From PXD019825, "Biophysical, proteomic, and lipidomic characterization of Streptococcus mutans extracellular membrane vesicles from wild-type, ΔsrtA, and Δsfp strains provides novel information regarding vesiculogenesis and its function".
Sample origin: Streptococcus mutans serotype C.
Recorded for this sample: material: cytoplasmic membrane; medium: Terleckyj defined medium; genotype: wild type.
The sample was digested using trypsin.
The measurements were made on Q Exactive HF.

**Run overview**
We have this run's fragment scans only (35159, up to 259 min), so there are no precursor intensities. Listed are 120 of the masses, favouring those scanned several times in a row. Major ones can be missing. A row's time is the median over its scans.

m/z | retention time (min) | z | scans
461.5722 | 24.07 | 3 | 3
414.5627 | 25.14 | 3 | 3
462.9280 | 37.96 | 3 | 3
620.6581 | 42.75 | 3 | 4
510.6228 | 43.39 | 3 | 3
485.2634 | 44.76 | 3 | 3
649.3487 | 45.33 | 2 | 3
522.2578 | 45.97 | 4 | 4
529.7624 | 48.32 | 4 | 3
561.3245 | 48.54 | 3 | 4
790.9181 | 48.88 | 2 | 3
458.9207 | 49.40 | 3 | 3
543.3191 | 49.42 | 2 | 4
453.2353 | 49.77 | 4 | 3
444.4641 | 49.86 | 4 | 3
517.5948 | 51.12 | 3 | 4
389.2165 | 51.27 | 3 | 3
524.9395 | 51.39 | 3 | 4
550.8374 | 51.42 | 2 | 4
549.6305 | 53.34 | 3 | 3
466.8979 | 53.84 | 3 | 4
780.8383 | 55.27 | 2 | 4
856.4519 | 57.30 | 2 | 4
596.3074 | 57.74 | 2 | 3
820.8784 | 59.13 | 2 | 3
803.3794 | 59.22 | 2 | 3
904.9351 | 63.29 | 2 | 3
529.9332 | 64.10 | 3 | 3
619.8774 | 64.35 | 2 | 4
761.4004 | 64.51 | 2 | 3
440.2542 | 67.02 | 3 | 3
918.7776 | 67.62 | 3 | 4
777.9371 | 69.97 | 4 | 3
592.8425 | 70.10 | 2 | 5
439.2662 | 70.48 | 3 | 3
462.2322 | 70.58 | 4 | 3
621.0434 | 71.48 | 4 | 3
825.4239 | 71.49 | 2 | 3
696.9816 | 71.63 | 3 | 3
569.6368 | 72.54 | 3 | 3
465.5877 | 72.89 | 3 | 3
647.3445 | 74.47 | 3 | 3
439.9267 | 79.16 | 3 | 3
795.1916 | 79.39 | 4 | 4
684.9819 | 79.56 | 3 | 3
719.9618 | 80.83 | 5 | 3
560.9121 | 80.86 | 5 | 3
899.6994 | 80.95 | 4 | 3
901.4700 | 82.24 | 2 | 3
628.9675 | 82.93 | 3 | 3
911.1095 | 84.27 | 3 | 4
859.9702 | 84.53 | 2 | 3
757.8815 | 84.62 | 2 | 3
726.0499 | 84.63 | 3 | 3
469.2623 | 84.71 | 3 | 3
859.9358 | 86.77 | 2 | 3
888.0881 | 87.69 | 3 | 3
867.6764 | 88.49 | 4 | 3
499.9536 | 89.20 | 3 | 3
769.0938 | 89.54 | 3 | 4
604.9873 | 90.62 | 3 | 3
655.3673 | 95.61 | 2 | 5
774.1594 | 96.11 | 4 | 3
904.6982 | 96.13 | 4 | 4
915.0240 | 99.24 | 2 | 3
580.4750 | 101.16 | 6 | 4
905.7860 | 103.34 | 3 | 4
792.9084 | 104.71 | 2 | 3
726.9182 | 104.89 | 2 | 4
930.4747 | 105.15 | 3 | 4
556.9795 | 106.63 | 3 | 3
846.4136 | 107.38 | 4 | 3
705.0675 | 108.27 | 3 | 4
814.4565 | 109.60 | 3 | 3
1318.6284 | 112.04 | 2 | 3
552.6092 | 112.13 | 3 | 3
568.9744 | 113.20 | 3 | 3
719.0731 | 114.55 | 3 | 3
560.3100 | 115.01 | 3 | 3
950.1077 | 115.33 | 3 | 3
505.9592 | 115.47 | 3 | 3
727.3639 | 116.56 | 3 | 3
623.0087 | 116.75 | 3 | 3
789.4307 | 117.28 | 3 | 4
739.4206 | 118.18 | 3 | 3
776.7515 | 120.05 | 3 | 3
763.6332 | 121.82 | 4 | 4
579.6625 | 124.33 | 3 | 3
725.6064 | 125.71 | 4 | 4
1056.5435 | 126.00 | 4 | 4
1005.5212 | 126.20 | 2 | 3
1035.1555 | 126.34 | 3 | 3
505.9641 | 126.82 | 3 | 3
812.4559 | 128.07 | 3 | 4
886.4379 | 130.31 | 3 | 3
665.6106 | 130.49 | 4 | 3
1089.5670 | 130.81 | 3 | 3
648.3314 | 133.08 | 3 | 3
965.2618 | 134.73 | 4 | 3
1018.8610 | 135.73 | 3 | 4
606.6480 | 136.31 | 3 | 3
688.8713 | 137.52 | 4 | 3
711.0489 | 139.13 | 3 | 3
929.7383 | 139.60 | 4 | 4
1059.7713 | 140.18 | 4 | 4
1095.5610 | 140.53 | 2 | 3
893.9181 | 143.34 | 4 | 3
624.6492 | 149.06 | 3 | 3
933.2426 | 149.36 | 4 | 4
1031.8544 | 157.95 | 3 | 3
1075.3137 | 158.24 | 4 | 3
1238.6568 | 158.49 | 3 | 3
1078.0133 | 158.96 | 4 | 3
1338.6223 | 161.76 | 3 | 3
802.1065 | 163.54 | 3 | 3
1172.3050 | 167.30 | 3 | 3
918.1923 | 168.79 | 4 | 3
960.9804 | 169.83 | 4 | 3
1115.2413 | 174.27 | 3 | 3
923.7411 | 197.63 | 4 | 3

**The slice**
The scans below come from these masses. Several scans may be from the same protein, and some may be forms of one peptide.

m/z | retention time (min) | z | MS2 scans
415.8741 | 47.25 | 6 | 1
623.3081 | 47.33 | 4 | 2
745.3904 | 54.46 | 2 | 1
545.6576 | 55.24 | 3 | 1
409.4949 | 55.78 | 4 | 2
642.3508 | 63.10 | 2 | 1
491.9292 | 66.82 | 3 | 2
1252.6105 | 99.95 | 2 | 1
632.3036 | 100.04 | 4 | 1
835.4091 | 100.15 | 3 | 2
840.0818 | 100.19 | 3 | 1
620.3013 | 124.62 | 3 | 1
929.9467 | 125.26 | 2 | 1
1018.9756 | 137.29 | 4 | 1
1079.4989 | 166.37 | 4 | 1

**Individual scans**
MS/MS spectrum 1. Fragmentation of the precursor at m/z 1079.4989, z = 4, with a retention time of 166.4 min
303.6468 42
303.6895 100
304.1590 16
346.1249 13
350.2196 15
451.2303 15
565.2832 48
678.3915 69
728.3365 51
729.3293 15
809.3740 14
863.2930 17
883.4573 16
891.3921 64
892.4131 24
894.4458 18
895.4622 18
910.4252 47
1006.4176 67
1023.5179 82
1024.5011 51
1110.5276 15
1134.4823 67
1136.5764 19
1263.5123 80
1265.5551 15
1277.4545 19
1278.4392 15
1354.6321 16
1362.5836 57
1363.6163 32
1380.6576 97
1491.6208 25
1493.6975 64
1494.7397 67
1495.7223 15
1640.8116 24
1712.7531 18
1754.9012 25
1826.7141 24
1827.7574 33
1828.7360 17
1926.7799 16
Matched peaks:
304.16  y2
451.23  y3
565.28  y4
728.34  y5
891.39  y6
1006.42  y7
1134.48  y8
1263.51  y9
1362.58  y10
1491.62  y11
1826.71  y14
350.22  b3
678.39  b6
1023.52  b9
1136.58  b10
1380.66  b12
1640.81  b14
1363.62  b12-NH3
346.12  internal-SEE
Interpretation: HVLSQISEEIEDIFLGM(+15.99)GFQVVDGYEVEQDYYNFER isolated at M+1 0.75 / HVLSQISEEIEDIFLGM(+15.99)GFQ(+0.98)VVDGYEVEQDYYNFER 0.15
The extra dalton could be deamidation or an isotope peak.
From: Phenylalanine--tRNA ligase alpha subunit (pheS, Q8CWX1)

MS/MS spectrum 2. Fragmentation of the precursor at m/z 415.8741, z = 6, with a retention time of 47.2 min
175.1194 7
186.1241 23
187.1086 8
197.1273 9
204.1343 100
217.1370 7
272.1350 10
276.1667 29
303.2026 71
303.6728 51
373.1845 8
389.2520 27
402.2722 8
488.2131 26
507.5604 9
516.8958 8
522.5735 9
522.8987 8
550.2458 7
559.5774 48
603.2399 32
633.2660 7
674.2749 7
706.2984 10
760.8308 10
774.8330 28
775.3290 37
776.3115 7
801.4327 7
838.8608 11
Matched peaks:
204.13  y2
303.20  y3
402.27  y4
272.14  b2
373.18  b3
488.21  b4
603.24  b5
674.27  b6
775.33  b7
706.30  b12²⁺
774.83  b13²⁺
516.90  b13³⁺
838.86  b14²⁺
559.58  b14³⁺
186.12  y2-H2O
187.11  y2-NH3
Interpretation: RDTDDATHSHQFHQIEGLVVGK 0.99
From: Phenylalanine--tRNA ligase alpha subunit (pheS, Q8CWX1)

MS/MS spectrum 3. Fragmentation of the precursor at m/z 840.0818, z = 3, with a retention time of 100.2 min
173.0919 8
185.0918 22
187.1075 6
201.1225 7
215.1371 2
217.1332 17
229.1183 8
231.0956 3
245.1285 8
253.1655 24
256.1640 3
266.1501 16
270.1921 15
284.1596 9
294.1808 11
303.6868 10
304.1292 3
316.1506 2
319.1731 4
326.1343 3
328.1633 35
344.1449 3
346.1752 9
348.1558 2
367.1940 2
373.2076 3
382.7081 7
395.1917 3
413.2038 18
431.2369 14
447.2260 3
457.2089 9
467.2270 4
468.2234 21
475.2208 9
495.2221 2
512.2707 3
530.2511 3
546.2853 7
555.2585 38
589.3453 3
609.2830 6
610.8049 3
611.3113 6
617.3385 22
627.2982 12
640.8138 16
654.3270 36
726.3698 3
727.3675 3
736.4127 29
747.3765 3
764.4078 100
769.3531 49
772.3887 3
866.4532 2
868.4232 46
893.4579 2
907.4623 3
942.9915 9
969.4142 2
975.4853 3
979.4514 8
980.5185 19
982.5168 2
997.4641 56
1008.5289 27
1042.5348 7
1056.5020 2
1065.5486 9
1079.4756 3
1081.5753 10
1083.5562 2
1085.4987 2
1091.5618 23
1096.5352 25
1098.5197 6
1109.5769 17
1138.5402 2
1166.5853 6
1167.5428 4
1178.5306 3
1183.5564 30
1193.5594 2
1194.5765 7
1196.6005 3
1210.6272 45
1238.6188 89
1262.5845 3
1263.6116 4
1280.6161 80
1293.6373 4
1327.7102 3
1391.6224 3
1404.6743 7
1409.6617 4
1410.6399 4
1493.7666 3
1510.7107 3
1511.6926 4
Matched peaks:
294.18  y2
468.22  y3
555.26  y4
654.33  y5
769.35  y6
868.42  y7
997.46  y8
1096.54  y9
1183.56  y10
1280.62  y11
640.81  y11²⁺
1409.66  y12
1510.71  y13
270.19  b2
617.34  b5
764.41  b6
382.71  b6²⁺
431.24  b7²⁺
1008.53  b8
1109.58  b9
1238.62  b10
979.45  y8-H2O
253.17  b2-NH3
747.38  b6-NH3
1091.56  b9-H2O
546.29  b9-H2O²⁺
610.80  b10-H2O²⁺
589.35  a5
736.41  a6
1081.58  a9
1210.63  a10
185.09  internal-PS
187.11  internal-SV
201.12  internal-VE-CO
217.13  internal-FP-CO
229.12  internal-VE
231.10  internal-TE
245.13  internal-FP
266.15  internal-PSV-H2O
284.16  internal-PSV
316.15  internal-SVE
326.13  internal-EVD-H2O
328.16  internal-PFT-H2O
344.14  internal-EVD
346.18  internal-PFT
348.16  internal-PSY
413.20  internal-EPSV
475.22  internal-PFTE
495.22  internal-PSYF
512.27  internal-PSVEV
627.30  internal-PSVEVD
Interpretation: LRPSYFPFTEPSVEVDVSC(+71.04)FK 0.90
From: Phenylalanine--tRNA ligase alpha subunit (pheS, Q8CWX1)

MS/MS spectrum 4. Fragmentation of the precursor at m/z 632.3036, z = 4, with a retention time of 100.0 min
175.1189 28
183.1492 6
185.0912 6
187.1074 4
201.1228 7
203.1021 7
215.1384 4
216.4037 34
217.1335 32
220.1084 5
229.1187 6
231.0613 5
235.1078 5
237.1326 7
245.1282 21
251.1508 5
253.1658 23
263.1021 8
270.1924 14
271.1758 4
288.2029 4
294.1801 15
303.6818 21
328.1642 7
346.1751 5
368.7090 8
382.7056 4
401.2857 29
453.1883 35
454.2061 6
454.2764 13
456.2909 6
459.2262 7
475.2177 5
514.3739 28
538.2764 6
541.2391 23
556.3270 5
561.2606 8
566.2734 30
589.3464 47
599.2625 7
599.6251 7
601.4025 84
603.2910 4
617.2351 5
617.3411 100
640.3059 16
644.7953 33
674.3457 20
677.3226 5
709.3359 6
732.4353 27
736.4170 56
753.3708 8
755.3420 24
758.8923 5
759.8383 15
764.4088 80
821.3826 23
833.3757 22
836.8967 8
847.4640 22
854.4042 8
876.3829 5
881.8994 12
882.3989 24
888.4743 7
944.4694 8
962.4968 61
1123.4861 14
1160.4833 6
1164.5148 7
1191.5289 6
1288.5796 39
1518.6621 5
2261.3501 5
Against scan 3, the neutral mass is about 7.96 Da heavier. Shared peaks include that scan's b2, b5, b6, b6²⁺ and y2. Moved by the same mass, divided by the ion's charge: that scan's y10 to 1191.53, y11 to 1288.58, y11²⁺ to 644.80, y13 to 1518.66.
Matched peaks:
294.18  y2
454.21  y3
541.24  y4
640.31  y5
755.34  y6
854.40  y7
1191.53  y10
1288.58  y11
644.80  y11²⁺
1518.66  y13
759.84  y13²⁺
833.38  y14²⁺
881.90  y15²⁺
270.19  b2
454.28  b4
617.34  b5
764.41  b6
382.71  b6²⁺
836.90  b14²⁺
253.17  b2-NH3
175.12  b3-H2O²⁺
589.35  a5
328.16  internal-PFT-H2O
346.18  internal-PFT
475.22  internal-PFTE
882.40  y15²⁺ M+1
Interpretation: LRPSYFPFTEPSVEVDVSC(+57.02)FK with a sodium ion in place of a proton (+21.982 Da) (unlocalised) 0.90
From: Phenylalanine--tRNA ligase alpha subunit (pheS, Q8CWX1)

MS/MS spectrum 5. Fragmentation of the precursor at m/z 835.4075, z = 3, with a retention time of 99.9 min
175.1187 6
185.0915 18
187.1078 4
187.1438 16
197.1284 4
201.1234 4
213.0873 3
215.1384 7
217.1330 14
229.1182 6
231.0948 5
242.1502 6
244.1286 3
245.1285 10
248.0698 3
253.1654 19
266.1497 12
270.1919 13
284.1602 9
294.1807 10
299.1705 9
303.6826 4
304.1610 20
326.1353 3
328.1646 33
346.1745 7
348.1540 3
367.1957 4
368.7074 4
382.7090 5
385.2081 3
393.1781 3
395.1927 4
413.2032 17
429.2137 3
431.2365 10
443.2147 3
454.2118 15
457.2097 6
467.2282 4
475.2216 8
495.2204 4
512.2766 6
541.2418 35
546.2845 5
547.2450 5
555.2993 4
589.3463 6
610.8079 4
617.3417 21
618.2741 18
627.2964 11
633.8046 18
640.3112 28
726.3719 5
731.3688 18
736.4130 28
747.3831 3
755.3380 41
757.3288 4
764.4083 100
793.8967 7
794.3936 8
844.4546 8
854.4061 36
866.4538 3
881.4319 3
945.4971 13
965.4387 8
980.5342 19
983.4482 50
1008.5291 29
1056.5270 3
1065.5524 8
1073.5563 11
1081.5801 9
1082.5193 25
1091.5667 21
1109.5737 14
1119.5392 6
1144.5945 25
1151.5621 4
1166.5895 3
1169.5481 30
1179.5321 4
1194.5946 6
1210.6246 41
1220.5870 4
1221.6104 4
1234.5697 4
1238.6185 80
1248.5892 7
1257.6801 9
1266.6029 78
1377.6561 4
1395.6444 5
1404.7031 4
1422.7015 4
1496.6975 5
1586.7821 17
Compared with scan 3, this peptide measures about 14.02 Da lighter. Recurring here: that scan's b5, b6, b6²⁺, b7²⁺, b8, b9, b10 and y2. Shifted by that mass: that scan's y3 to 454.21, y4 to 541.24, y5 to 640.31, y6 to 755.34, y7 to 854.41.
Matched peaks:
294.18  y2
454.21  y3
541.24  y4
640.31  y5
755.34  y6
854.41  y7
983.45  y8
1082.52  y9
1169.55  y10
1266.60  y11
633.80  y11²⁺
1395.64  y12
1496.70  y13
270.19  b2
617.34  b5
764.41  b6
382.71  b6²⁺
431.24  b7²⁺
1008.53  b8
1109.57  b9
1238.62  b10
1422.70  b12
965.44  y8-H2O
1248.59  y11-H2O
253.17  b2-NH3
175.12  b3-H2O²⁺
747.38  b6-NH3
1091.57  b9-H2O
546.28  b9-H2O²⁺
610.81  b10-H2O²⁺
1404.70  b12-H2O
589.35  a5
736.41  a6
980.53  a8
1081.58  a9
1210.62  a10
185.09  internal-PS
187.11  internal-SV
201.12  internal-VE-CO
217.13  internal-FP-CO
229.12  internal-VE
245.13  internal-FP
248.07  internal-SC(+57.02)
266.15  internal-PSV-H2O
284.16  internal-PSV
328.16  internal-PFT-H2O
346.17  internal-PFT
348.15  internal-PSY
413.20  internal-EPSV
443.21  internal-VEVD
475.22  internal-PFTE
495.22  internal-PSYF
627.30  internal-PSVEVD
Interpretation: LRPSYFPFTEPSVEVDVSC(+57.02)FK 0.99
From: Phenylalanine--tRNA ligase alpha subunit (pheS, Q8CWX1)
Likely interfering peptide: LTSDAQTGHQMTYQEFDKIAQTLIAQDER (4+, m/z 835.40): b2 215.14, y2 304.16, y4 547.25, y6 731.37, y7 844.45, y8 945.50, y9 1073.56, y10 1144.59, y11 1257.68

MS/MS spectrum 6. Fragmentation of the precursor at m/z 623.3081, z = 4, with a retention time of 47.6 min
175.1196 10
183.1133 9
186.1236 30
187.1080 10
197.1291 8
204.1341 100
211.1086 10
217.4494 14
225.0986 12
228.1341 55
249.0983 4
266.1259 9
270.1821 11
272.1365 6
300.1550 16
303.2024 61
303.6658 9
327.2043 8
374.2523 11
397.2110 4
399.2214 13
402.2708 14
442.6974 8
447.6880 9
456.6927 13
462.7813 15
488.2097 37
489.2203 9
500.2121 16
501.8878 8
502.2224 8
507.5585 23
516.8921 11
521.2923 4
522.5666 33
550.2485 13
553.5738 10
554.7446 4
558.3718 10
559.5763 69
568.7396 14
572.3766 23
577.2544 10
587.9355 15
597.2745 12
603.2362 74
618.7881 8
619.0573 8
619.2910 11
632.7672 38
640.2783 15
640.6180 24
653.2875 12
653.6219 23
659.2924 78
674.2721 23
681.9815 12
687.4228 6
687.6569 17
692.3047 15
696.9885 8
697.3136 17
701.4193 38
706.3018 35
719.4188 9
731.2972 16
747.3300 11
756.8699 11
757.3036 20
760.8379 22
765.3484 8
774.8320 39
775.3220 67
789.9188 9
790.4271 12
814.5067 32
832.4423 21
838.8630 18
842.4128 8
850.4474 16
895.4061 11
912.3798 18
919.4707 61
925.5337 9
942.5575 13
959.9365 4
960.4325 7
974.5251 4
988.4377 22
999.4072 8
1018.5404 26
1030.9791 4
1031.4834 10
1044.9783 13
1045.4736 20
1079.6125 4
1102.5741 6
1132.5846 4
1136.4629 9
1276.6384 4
The same neutral mass as scan 2, in a different charge state and at about the same time. Recurring here: scan 2's b12²⁺, b13²⁺, b13³⁺, b14²⁺, b14³⁺, y2, y3 and y4.
Matched peaks:
204.13  y2
303.20  y3
402.27  y4
572.38  y6
701.42  y7
814.51  y8
942.56  y9
1079.61  y10
789.92  y14²⁺
272.14  b2
488.21  b4
603.24  b5
674.27  b6
775.32  b7
912.38  b8
456.69  b8²⁺
999.41  b9
500.21  b9²⁺
1136.46  b10
568.74  b10²⁺
632.77  b11²⁺
706.30  b12²⁺
774.83  b13²⁺
516.89  b13³⁺
838.86  b14²⁺
559.58  b14³⁺
895.41  b15²⁺
597.27  b15³⁺
959.94  b16²⁺
640.28  b16³⁺
988.44  b17²⁺
659.29  b17³⁺
1044.98  b18²⁺
696.99  b18³⁺
186.12  y2-H2O
187.11  y2-NH3
925.53  y9-NH3
462.78  y9-H2O²⁺
757.30  b7-H2O
447.69  b8-H2O²⁺
747.33  a7
619.06  prec-NH3⁴⁺
225.10  internal-HS
266.13  internal-HQ
270.18  internal-GLV
300.16  internal-IEG
399.22  internal-EGLV
550.25  internal-HQFH
640.62  b16³⁺ M+1
790.43  y14²⁺ M+1
960.43  b16²⁺ M+1
1045.47  b18²⁺ M+1
Interpretation: RDTDDATHSHQFHQIEGLVVGK 0.99
From: Phenylalanine--tRNA ligase alpha subunit (pheS, Q8CWX1)
Likely interfering peptide: LNVSGDELATVK (2+, m/z 623.34): b2 228.13, b3 327.20, y8 832.44, y9 919.47, y10 1018.54, y11 1132.58

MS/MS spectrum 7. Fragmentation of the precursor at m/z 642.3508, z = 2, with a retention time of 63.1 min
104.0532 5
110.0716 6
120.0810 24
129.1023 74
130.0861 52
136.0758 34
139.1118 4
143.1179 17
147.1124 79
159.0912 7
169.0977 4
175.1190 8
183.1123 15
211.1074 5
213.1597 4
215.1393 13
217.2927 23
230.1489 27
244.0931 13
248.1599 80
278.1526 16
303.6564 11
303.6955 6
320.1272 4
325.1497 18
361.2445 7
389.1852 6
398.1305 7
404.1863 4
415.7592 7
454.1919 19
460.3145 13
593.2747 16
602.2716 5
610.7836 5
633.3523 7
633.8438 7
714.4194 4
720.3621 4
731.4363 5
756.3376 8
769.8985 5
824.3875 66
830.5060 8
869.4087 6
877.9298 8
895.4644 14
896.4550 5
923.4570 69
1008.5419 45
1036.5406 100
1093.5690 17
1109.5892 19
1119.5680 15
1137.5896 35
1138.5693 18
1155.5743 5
Matched peaks:
147.11  y1
248.16  y2
361.24  y3
460.31  y4
731.44  y6
830.51  y7
415.76  y7²⁺
211.11  b2
325.15  b3
454.19  b4
824.39  b7
923.46  b8
1036.54  b9
1137.59  b10
129.10  y1-H2O
130.09  y1-NH3
230.15  y2-H2O
714.42  y6-NH3
404.19  b7-NH3²⁺
1119.57  b10-H2O
183.11  a2
895.46  a8
1008.54  a9
1109.59  a10
213.16  internal-VL
215.14  internal-LT
244.09  internal-NE
Interpretation: (-17.03)-QVNEVRDVLTK 0.99
From: Phenylalanine--tRNA ligase alpha subunit (pheS, Q8CWX1)

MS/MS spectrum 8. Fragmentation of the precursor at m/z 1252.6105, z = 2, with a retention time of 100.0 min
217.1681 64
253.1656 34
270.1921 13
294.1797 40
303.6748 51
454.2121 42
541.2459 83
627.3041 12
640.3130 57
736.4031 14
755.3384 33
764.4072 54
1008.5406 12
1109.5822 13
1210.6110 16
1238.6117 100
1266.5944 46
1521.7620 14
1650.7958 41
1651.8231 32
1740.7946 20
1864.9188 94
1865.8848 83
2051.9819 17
The same neutral mass as scan 5, at another charge and at about the same time. Shared peaks include scan 5's b9, b10, y2, y3, y4, y5, y6 and y11.
Matched peaks:
294.18  y2
454.21  y3
541.25  y4
640.31  y5
755.34  y6
1266.59  y11
1740.79  y15
270.19  b2
764.41  b6
1008.54  b8
1109.58  b9
1238.61  b10
1521.76  b13
1650.80  b14
1864.92  b16
253.17  b2-NH3
Interpretation: LRPSYFPFTEPSVEVDVSC(+57.02)FK 0.99
From: Phenylalanine--tRNA ligase alpha subunit (pheS, Q8CWX1)

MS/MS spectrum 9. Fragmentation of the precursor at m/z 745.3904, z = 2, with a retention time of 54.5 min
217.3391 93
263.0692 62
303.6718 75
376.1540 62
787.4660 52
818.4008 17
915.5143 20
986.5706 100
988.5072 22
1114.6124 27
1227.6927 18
Matched peaks:
787.47  y6
915.51  y7
986.57  y8
1114.61  y9
1227.69  y10
263.07  b2
376.15  b3
Interpretation: M(+15.99)DLQAQLEELRK 0.90
From: Phenylalanine--tRNA ligase alpha subunit (pheS, Q8CWX1)

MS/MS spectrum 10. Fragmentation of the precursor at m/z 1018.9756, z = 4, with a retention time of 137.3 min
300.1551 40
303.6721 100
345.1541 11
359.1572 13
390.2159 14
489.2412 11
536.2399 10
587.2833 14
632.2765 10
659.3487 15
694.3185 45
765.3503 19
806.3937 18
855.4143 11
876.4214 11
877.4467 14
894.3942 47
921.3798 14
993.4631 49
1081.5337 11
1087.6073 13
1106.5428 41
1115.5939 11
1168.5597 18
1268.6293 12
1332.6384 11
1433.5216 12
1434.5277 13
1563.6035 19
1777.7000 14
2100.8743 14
Matched peaks:
489.24  y4
659.35  y6
877.45  y8
1081.53  y10
1168.56  y11
993.46  y37⁴⁺
345.15  b3
587.28  b5
Interpretation: TGWIEILGAGM(+15.99)VHPSVLEMSGVDSEEYSGFAFGLGQER isolated at M+1 0.30 / TGWIEILGAGMVHPSVLEM(+15.99)SGVDSEEYSGFAFGLGQER isolated at M+1 0.30
The site of the modification is ambiguous.
From: Phenylalanine--tRNA ligase alpha subunit (pheS, Q8CWX1) (or a close relative), if the peptide is right

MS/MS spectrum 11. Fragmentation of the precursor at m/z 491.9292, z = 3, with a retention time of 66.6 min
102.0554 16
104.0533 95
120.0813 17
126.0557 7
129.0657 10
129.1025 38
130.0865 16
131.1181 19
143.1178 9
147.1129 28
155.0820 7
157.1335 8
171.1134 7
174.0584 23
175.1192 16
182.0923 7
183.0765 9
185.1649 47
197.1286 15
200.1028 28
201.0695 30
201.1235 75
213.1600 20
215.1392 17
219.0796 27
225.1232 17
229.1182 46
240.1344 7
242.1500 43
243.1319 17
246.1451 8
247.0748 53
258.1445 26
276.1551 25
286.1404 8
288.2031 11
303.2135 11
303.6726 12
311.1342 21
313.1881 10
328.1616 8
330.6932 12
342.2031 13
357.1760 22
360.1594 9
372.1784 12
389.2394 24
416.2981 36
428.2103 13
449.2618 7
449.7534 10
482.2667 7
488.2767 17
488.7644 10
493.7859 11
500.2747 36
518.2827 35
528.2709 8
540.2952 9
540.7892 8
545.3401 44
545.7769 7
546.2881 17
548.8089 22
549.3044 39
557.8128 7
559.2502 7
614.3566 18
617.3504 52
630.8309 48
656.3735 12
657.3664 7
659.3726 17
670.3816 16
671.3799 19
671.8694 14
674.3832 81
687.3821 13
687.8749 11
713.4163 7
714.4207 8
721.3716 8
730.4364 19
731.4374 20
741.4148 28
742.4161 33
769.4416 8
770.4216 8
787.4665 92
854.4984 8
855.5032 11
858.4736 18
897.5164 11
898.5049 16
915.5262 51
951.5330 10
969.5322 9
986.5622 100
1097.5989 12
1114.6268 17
Against scan 9, this peptide measures about 16.00 Da lighter. Shared peaks include scan 9's y6, y7, y8 and y9. Shifted by that mass: that scan's b2 to 247.07, b3 to 360.16.
Matched peaks:
147.11  y1
303.21  y2
416.30  y3
545.34  y4
674.38  y5
787.47  y6
915.53  y7
986.56  y8
493.79  y8²⁺
1114.63  y9
557.81  y9²⁺
614.36  y10²⁺
671.87  y11²⁺
247.07  b2
360.16  b3
559.25  b5
129.10  y1-H2O
130.09  y1-NH3
656.37  y5-H2O
897.52  y7-H2O
898.50  y7-NH3
449.26  y7-H2O²⁺
449.75  y7-NH3²⁺
969.53  y8-NH3
1097.60  y9-NH3
548.81  y9-H2O²⁺
549.30  y9-NH3²⁺
219.08  a2
200.10  internal-QA
201.12  internal-DL-CO
215.14  internal-LE-CO
225.12  internal-LE-H2O
229.12  internal-DL
242.15  internal-LQ
243.13  internal-LE
313.19  internal-LQA
328.16  internal-QAQ
357.18  internal-DLQ
372.18  internal-LEE
102.06  imm E
104.05  imm M
Interpretation: MDLQAQLEELRK 0.99
From: Phenylalanine--tRNA ligase alpha subunit (pheS, Q8CWX1)

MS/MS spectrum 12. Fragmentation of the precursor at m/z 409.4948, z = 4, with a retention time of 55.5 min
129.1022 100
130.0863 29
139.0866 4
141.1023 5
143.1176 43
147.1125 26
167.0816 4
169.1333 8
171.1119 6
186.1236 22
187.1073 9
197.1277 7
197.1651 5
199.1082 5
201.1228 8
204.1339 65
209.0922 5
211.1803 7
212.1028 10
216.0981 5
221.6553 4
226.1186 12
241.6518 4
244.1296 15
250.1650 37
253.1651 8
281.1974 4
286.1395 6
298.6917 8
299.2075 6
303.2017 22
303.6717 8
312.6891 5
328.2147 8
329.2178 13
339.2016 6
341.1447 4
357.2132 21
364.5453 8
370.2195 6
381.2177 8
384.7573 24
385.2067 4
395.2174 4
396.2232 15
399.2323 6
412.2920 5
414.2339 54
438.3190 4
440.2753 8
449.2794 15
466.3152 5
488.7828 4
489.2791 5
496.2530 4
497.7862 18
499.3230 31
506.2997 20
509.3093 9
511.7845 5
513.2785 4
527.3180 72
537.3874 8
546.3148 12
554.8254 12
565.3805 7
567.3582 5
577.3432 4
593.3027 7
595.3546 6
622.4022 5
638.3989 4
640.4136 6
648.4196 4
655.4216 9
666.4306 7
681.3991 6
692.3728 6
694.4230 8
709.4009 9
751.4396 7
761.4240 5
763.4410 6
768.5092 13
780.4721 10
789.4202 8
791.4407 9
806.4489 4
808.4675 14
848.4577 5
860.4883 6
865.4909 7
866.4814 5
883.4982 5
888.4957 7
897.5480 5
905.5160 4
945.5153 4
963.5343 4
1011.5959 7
Matched peaks:
147.11  y1
204.13  y2
303.20  y3
499.32  y5
250.17  y5²⁺
655.42  y6
328.21  y6²⁺
768.51  y7
384.76  y7²⁺
897.55  y8
449.28  y8²⁺
1011.60  y9
506.30  y9²⁺
554.83  y10²⁺
370.22  y10³⁺
171.11  b2
299.21  b3
414.23  b4
527.32  b5
312.69  b6²⁺
129.10  y1-H2O
130.09  y1-NH3
186.12  y2-H2O
187.11  y2-NH3
241.65  y5-NH3²⁺
638.40  y6-NH3
440.28  y8-H2O²⁺
497.79  y9-NH3²⁺
546.31  y10-NH3²⁺
780.47  y14-H2O²⁺
281.20  b3-H2O
141.10  b3-H2O²⁺
396.22  b4-H2O
199.11  b4-NH3²⁺
509.31  b5-H2O
143.12  a2
169.13  internal-PV-CO
197.13  internal-PV
212.10  internal-PN
244.13  internal-KD
341.14  internal-PNE
357.21  internal-LKD
399.23  internal-ELR
466.32  internal-LRPV
513.28  internal-NELR
Interpretation: GLKDLPNELRPVVGK 0.99
From: Phenylalanine--tRNA ligase alpha subunit (pheS, Q8CWX1)

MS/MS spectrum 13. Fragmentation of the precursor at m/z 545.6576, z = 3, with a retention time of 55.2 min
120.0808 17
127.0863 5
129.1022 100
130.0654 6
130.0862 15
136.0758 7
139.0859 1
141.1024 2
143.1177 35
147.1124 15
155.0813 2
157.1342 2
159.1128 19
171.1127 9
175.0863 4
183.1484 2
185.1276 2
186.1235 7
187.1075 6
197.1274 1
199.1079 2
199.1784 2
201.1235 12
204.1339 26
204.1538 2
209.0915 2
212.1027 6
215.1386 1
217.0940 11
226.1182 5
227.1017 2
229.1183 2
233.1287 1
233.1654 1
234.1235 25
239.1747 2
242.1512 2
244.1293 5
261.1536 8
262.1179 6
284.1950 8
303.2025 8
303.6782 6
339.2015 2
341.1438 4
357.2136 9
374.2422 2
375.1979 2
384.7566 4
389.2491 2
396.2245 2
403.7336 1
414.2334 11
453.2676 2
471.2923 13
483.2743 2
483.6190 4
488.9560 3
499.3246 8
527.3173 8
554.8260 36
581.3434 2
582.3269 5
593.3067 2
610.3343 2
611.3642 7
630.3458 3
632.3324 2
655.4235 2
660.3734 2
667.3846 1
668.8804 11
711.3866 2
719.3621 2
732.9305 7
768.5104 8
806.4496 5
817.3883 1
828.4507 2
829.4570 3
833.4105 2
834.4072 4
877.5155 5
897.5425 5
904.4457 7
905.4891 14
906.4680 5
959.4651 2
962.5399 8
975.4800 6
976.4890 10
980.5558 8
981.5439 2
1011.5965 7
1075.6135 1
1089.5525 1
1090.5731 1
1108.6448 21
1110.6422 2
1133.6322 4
Same neutral mass as scan 12, at another charge and at about the same time. Recurring here: that scan's y3, y5, y6, y7, y7²⁺, y8, y9 and y10²⁺.
Matched peaks:
147.11  y1
204.13  y2
303.20  y3
499.32  y5
655.42  y6
768.51  y7
384.76  y7²⁺
897.54  y8
1011.60  y9
1108.64  y10
554.83  y10²⁺
611.36  y11²⁺
668.88  y12²⁺
732.93  y13²⁺
488.96  y13³⁺
171.11  b2
414.23  b4
527.32  b5
129.10  y1-H2O
130.09  y1-NH3
186.12  y2-H2O
187.11  y2-NH3
660.37  y12-NH3²⁺
141.10  b3-H2O²⁺
396.22  b4-H2O
199.11  b4-NH3²⁺
962.54  b9-H2O
143.12  a2
341.14  internal-PNE
357.21  internal-LKD
Interpretation: GLKDLPNELRPVVGK 0.99
From: Phenylalanine--tRNA ligase alpha subunit (pheS, Q8CWX1)
Likely interfering peptide: NFIGLLAANSNENKK (3+, m/z 544.96): b2 262.12, y3 389.25, y5 632.33, y6 719.36, y7 833.41, y8 904.45, y9 975.48

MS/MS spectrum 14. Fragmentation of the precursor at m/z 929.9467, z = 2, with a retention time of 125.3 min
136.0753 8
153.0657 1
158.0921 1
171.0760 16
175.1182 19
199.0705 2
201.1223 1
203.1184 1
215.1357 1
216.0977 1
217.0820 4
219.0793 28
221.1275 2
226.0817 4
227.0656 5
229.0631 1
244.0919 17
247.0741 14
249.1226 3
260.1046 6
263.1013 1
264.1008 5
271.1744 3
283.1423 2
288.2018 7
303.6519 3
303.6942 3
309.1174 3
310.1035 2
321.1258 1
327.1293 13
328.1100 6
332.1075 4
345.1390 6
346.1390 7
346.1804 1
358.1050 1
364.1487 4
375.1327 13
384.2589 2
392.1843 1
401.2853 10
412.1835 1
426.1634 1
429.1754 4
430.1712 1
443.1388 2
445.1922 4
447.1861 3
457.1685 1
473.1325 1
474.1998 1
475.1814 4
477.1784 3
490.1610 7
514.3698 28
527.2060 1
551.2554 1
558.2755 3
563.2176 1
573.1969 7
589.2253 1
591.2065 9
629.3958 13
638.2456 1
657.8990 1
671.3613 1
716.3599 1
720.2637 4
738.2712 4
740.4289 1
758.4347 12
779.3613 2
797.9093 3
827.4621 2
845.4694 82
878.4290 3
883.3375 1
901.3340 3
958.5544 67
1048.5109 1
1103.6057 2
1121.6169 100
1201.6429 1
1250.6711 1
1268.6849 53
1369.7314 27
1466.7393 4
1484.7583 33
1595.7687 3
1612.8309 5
Matched peaks:
175.12  y1
288.20  y2
401.29  y3
514.37  y4
629.40  y5
758.43  y6
845.47  y7
958.55  y8
1121.62  y9
1268.68  y10
1369.73  y11
1484.76  y12
247.07  b2
375.13  b3
490.16  b4
591.21  b5
738.27  b6
901.33  b7
158.09  y1-NH3
271.17  y2-NH3
384.26  y3-NH3
740.43  y6-H2O
827.46  y7-H2O
1103.61  y9-H2O
1250.67  y10-H2O
1466.74  y12-H2O
797.91  y13-H2O²⁺
229.06  b2-H2O
358.11  b3-NH3
473.13  b4-NH3
573.20  b5-H2O
720.26  b6-H2O
219.08  a2
199.07  internal-DT-H2O
201.12  internal-IS
216.10  internal-QD-CO
217.08  internal-DT
221.13  internal-TF-CO
244.09  internal-QD
249.12  internal-TF
260.10  internal-MQ
327.13  internal-QDT-H2O
332.11  internal-SED
345.14  internal-QDT
346.14  internal-DTF-H2O
364.15  internal-DTF
412.18  internal-TFY
445.19  internal-ISED
136.08  imm Y
Interpretation: DMQDTFYISEDILLR 0.99
From: Phenylalanine--tRNA ligase alpha subunit (pheS, Q8CWX1)

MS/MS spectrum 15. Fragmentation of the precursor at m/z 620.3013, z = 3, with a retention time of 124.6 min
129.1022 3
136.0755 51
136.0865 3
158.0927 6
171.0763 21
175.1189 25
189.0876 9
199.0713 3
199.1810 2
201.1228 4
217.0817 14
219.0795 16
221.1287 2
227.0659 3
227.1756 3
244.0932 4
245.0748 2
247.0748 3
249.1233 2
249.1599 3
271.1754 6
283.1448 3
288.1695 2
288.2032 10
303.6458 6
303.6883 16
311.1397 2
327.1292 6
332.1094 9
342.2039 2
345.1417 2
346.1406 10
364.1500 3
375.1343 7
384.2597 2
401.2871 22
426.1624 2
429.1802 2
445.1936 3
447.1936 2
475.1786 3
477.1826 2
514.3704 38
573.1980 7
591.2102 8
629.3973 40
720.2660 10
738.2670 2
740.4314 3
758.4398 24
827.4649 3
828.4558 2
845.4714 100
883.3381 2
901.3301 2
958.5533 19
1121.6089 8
The same neutral mass as scan 14, in a different charge state. Shared peaks include that scan's y2, y3, y4, y5, y6, y7, y8 and y9.
Matched peaks:
175.12  y1
288.20  y2
401.29  y3
514.37  y4
629.40  y5
758.44  y6
845.47  y7
958.55  y8
1121.61  y9
247.07  b2
375.13  b3
591.21  b5
738.27  b6
901.33  b7
158.09  y1-NH3
271.18  y2-NH3
384.26  y3-NH3
740.43  y6-H2O
827.46  y7-H2O
573.20  b5-H2O
720.27  b6-H2O
883.34  b7-H2O
219.08  a2
189.09  internal-DT-CO
199.07  internal-DT-H2O
199.18  internal-IL-CO
201.12  internal-IS
217.08  internal-DT
221.13  internal-TF-CO
227.07  internal-ED-H2O
227.18  internal-IL
244.09  internal-QD
245.07  internal-ED
249.12  internal-TF
283.14  internal-FY-CO
311.14  internal-FY
327.13  internal-QDT-H2O
332.11  internal-SED
342.20  internal-DIL
345.14  internal-QDT
346.14  internal-DTF-H2O
364.15  internal-DTF
445.19  internal-ISED
136.08  imm Y
Interpretation: DMQDTFYISEDILLR 0.99
From: Phenylalanine--tRNA ligase alpha subunit (pheS, Q8CWX1)

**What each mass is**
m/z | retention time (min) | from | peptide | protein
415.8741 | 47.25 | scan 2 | RDTDDATHSHQFHQIEGLVVGK | pheS
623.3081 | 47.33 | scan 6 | RDTDDATHSHQFHQIEGLVVGK | pheS
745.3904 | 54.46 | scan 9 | M(+15.99)DLQAQLEELRK | pheS
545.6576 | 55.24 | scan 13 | GLKDLPNELRPVVGK | pheS
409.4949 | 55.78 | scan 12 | GLKDLPNELRPVVGK | pheS
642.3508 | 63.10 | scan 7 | (-17.03)-QVNEVRDVLTK | pheS
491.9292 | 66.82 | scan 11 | MDLQAQLEELRK | pheS
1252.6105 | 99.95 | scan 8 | LRPSYFPFTEPSVEVDVSC(+57.02)FK | pheS
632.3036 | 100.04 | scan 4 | LRPSYFPFTEPSVEVDVSC(+57.02)FK and a sodium ion in place of a proton (+21.982 Da), position not fixed by the fragments | pheS
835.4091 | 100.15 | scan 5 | LRPSYFPFTEPSVEVDVSC(+57.02)FK | pheS
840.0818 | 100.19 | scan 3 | LRPSYFPFTEPSVEVDVSC(+71.04)FK | pheS
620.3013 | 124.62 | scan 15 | DMQDTFYISEDILLR | pheS
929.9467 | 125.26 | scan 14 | DMQDTFYISEDILLR | pheS
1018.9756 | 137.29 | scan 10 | TGWIEILGAGM(+15.99)VHPSVLEMSGVDSEEYSGFAFGLGQER isolated at M+1 (only a guess) | pheS (or a close relative), if the peptide is right
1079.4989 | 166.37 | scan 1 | HVLSQISEEIEDIFLGM(+15.99)GFQVVDGYEVEQDYYNFER isolated at M+1 (uncertain) | pheS

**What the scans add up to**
- Scans 1, 2, 3, 4, 5, 6, 7, 8, 9, 11, 12, 13, 14 and 15: 7 peptides of Phenylalanine--tRNA ligase alpha subunit (pheS, Q8CWX1). These scans cover residues 1-12, 49-74, 112-147, 158-172, 204-225 and 252-272 of its 347 residues. Scan 10 may belong here too.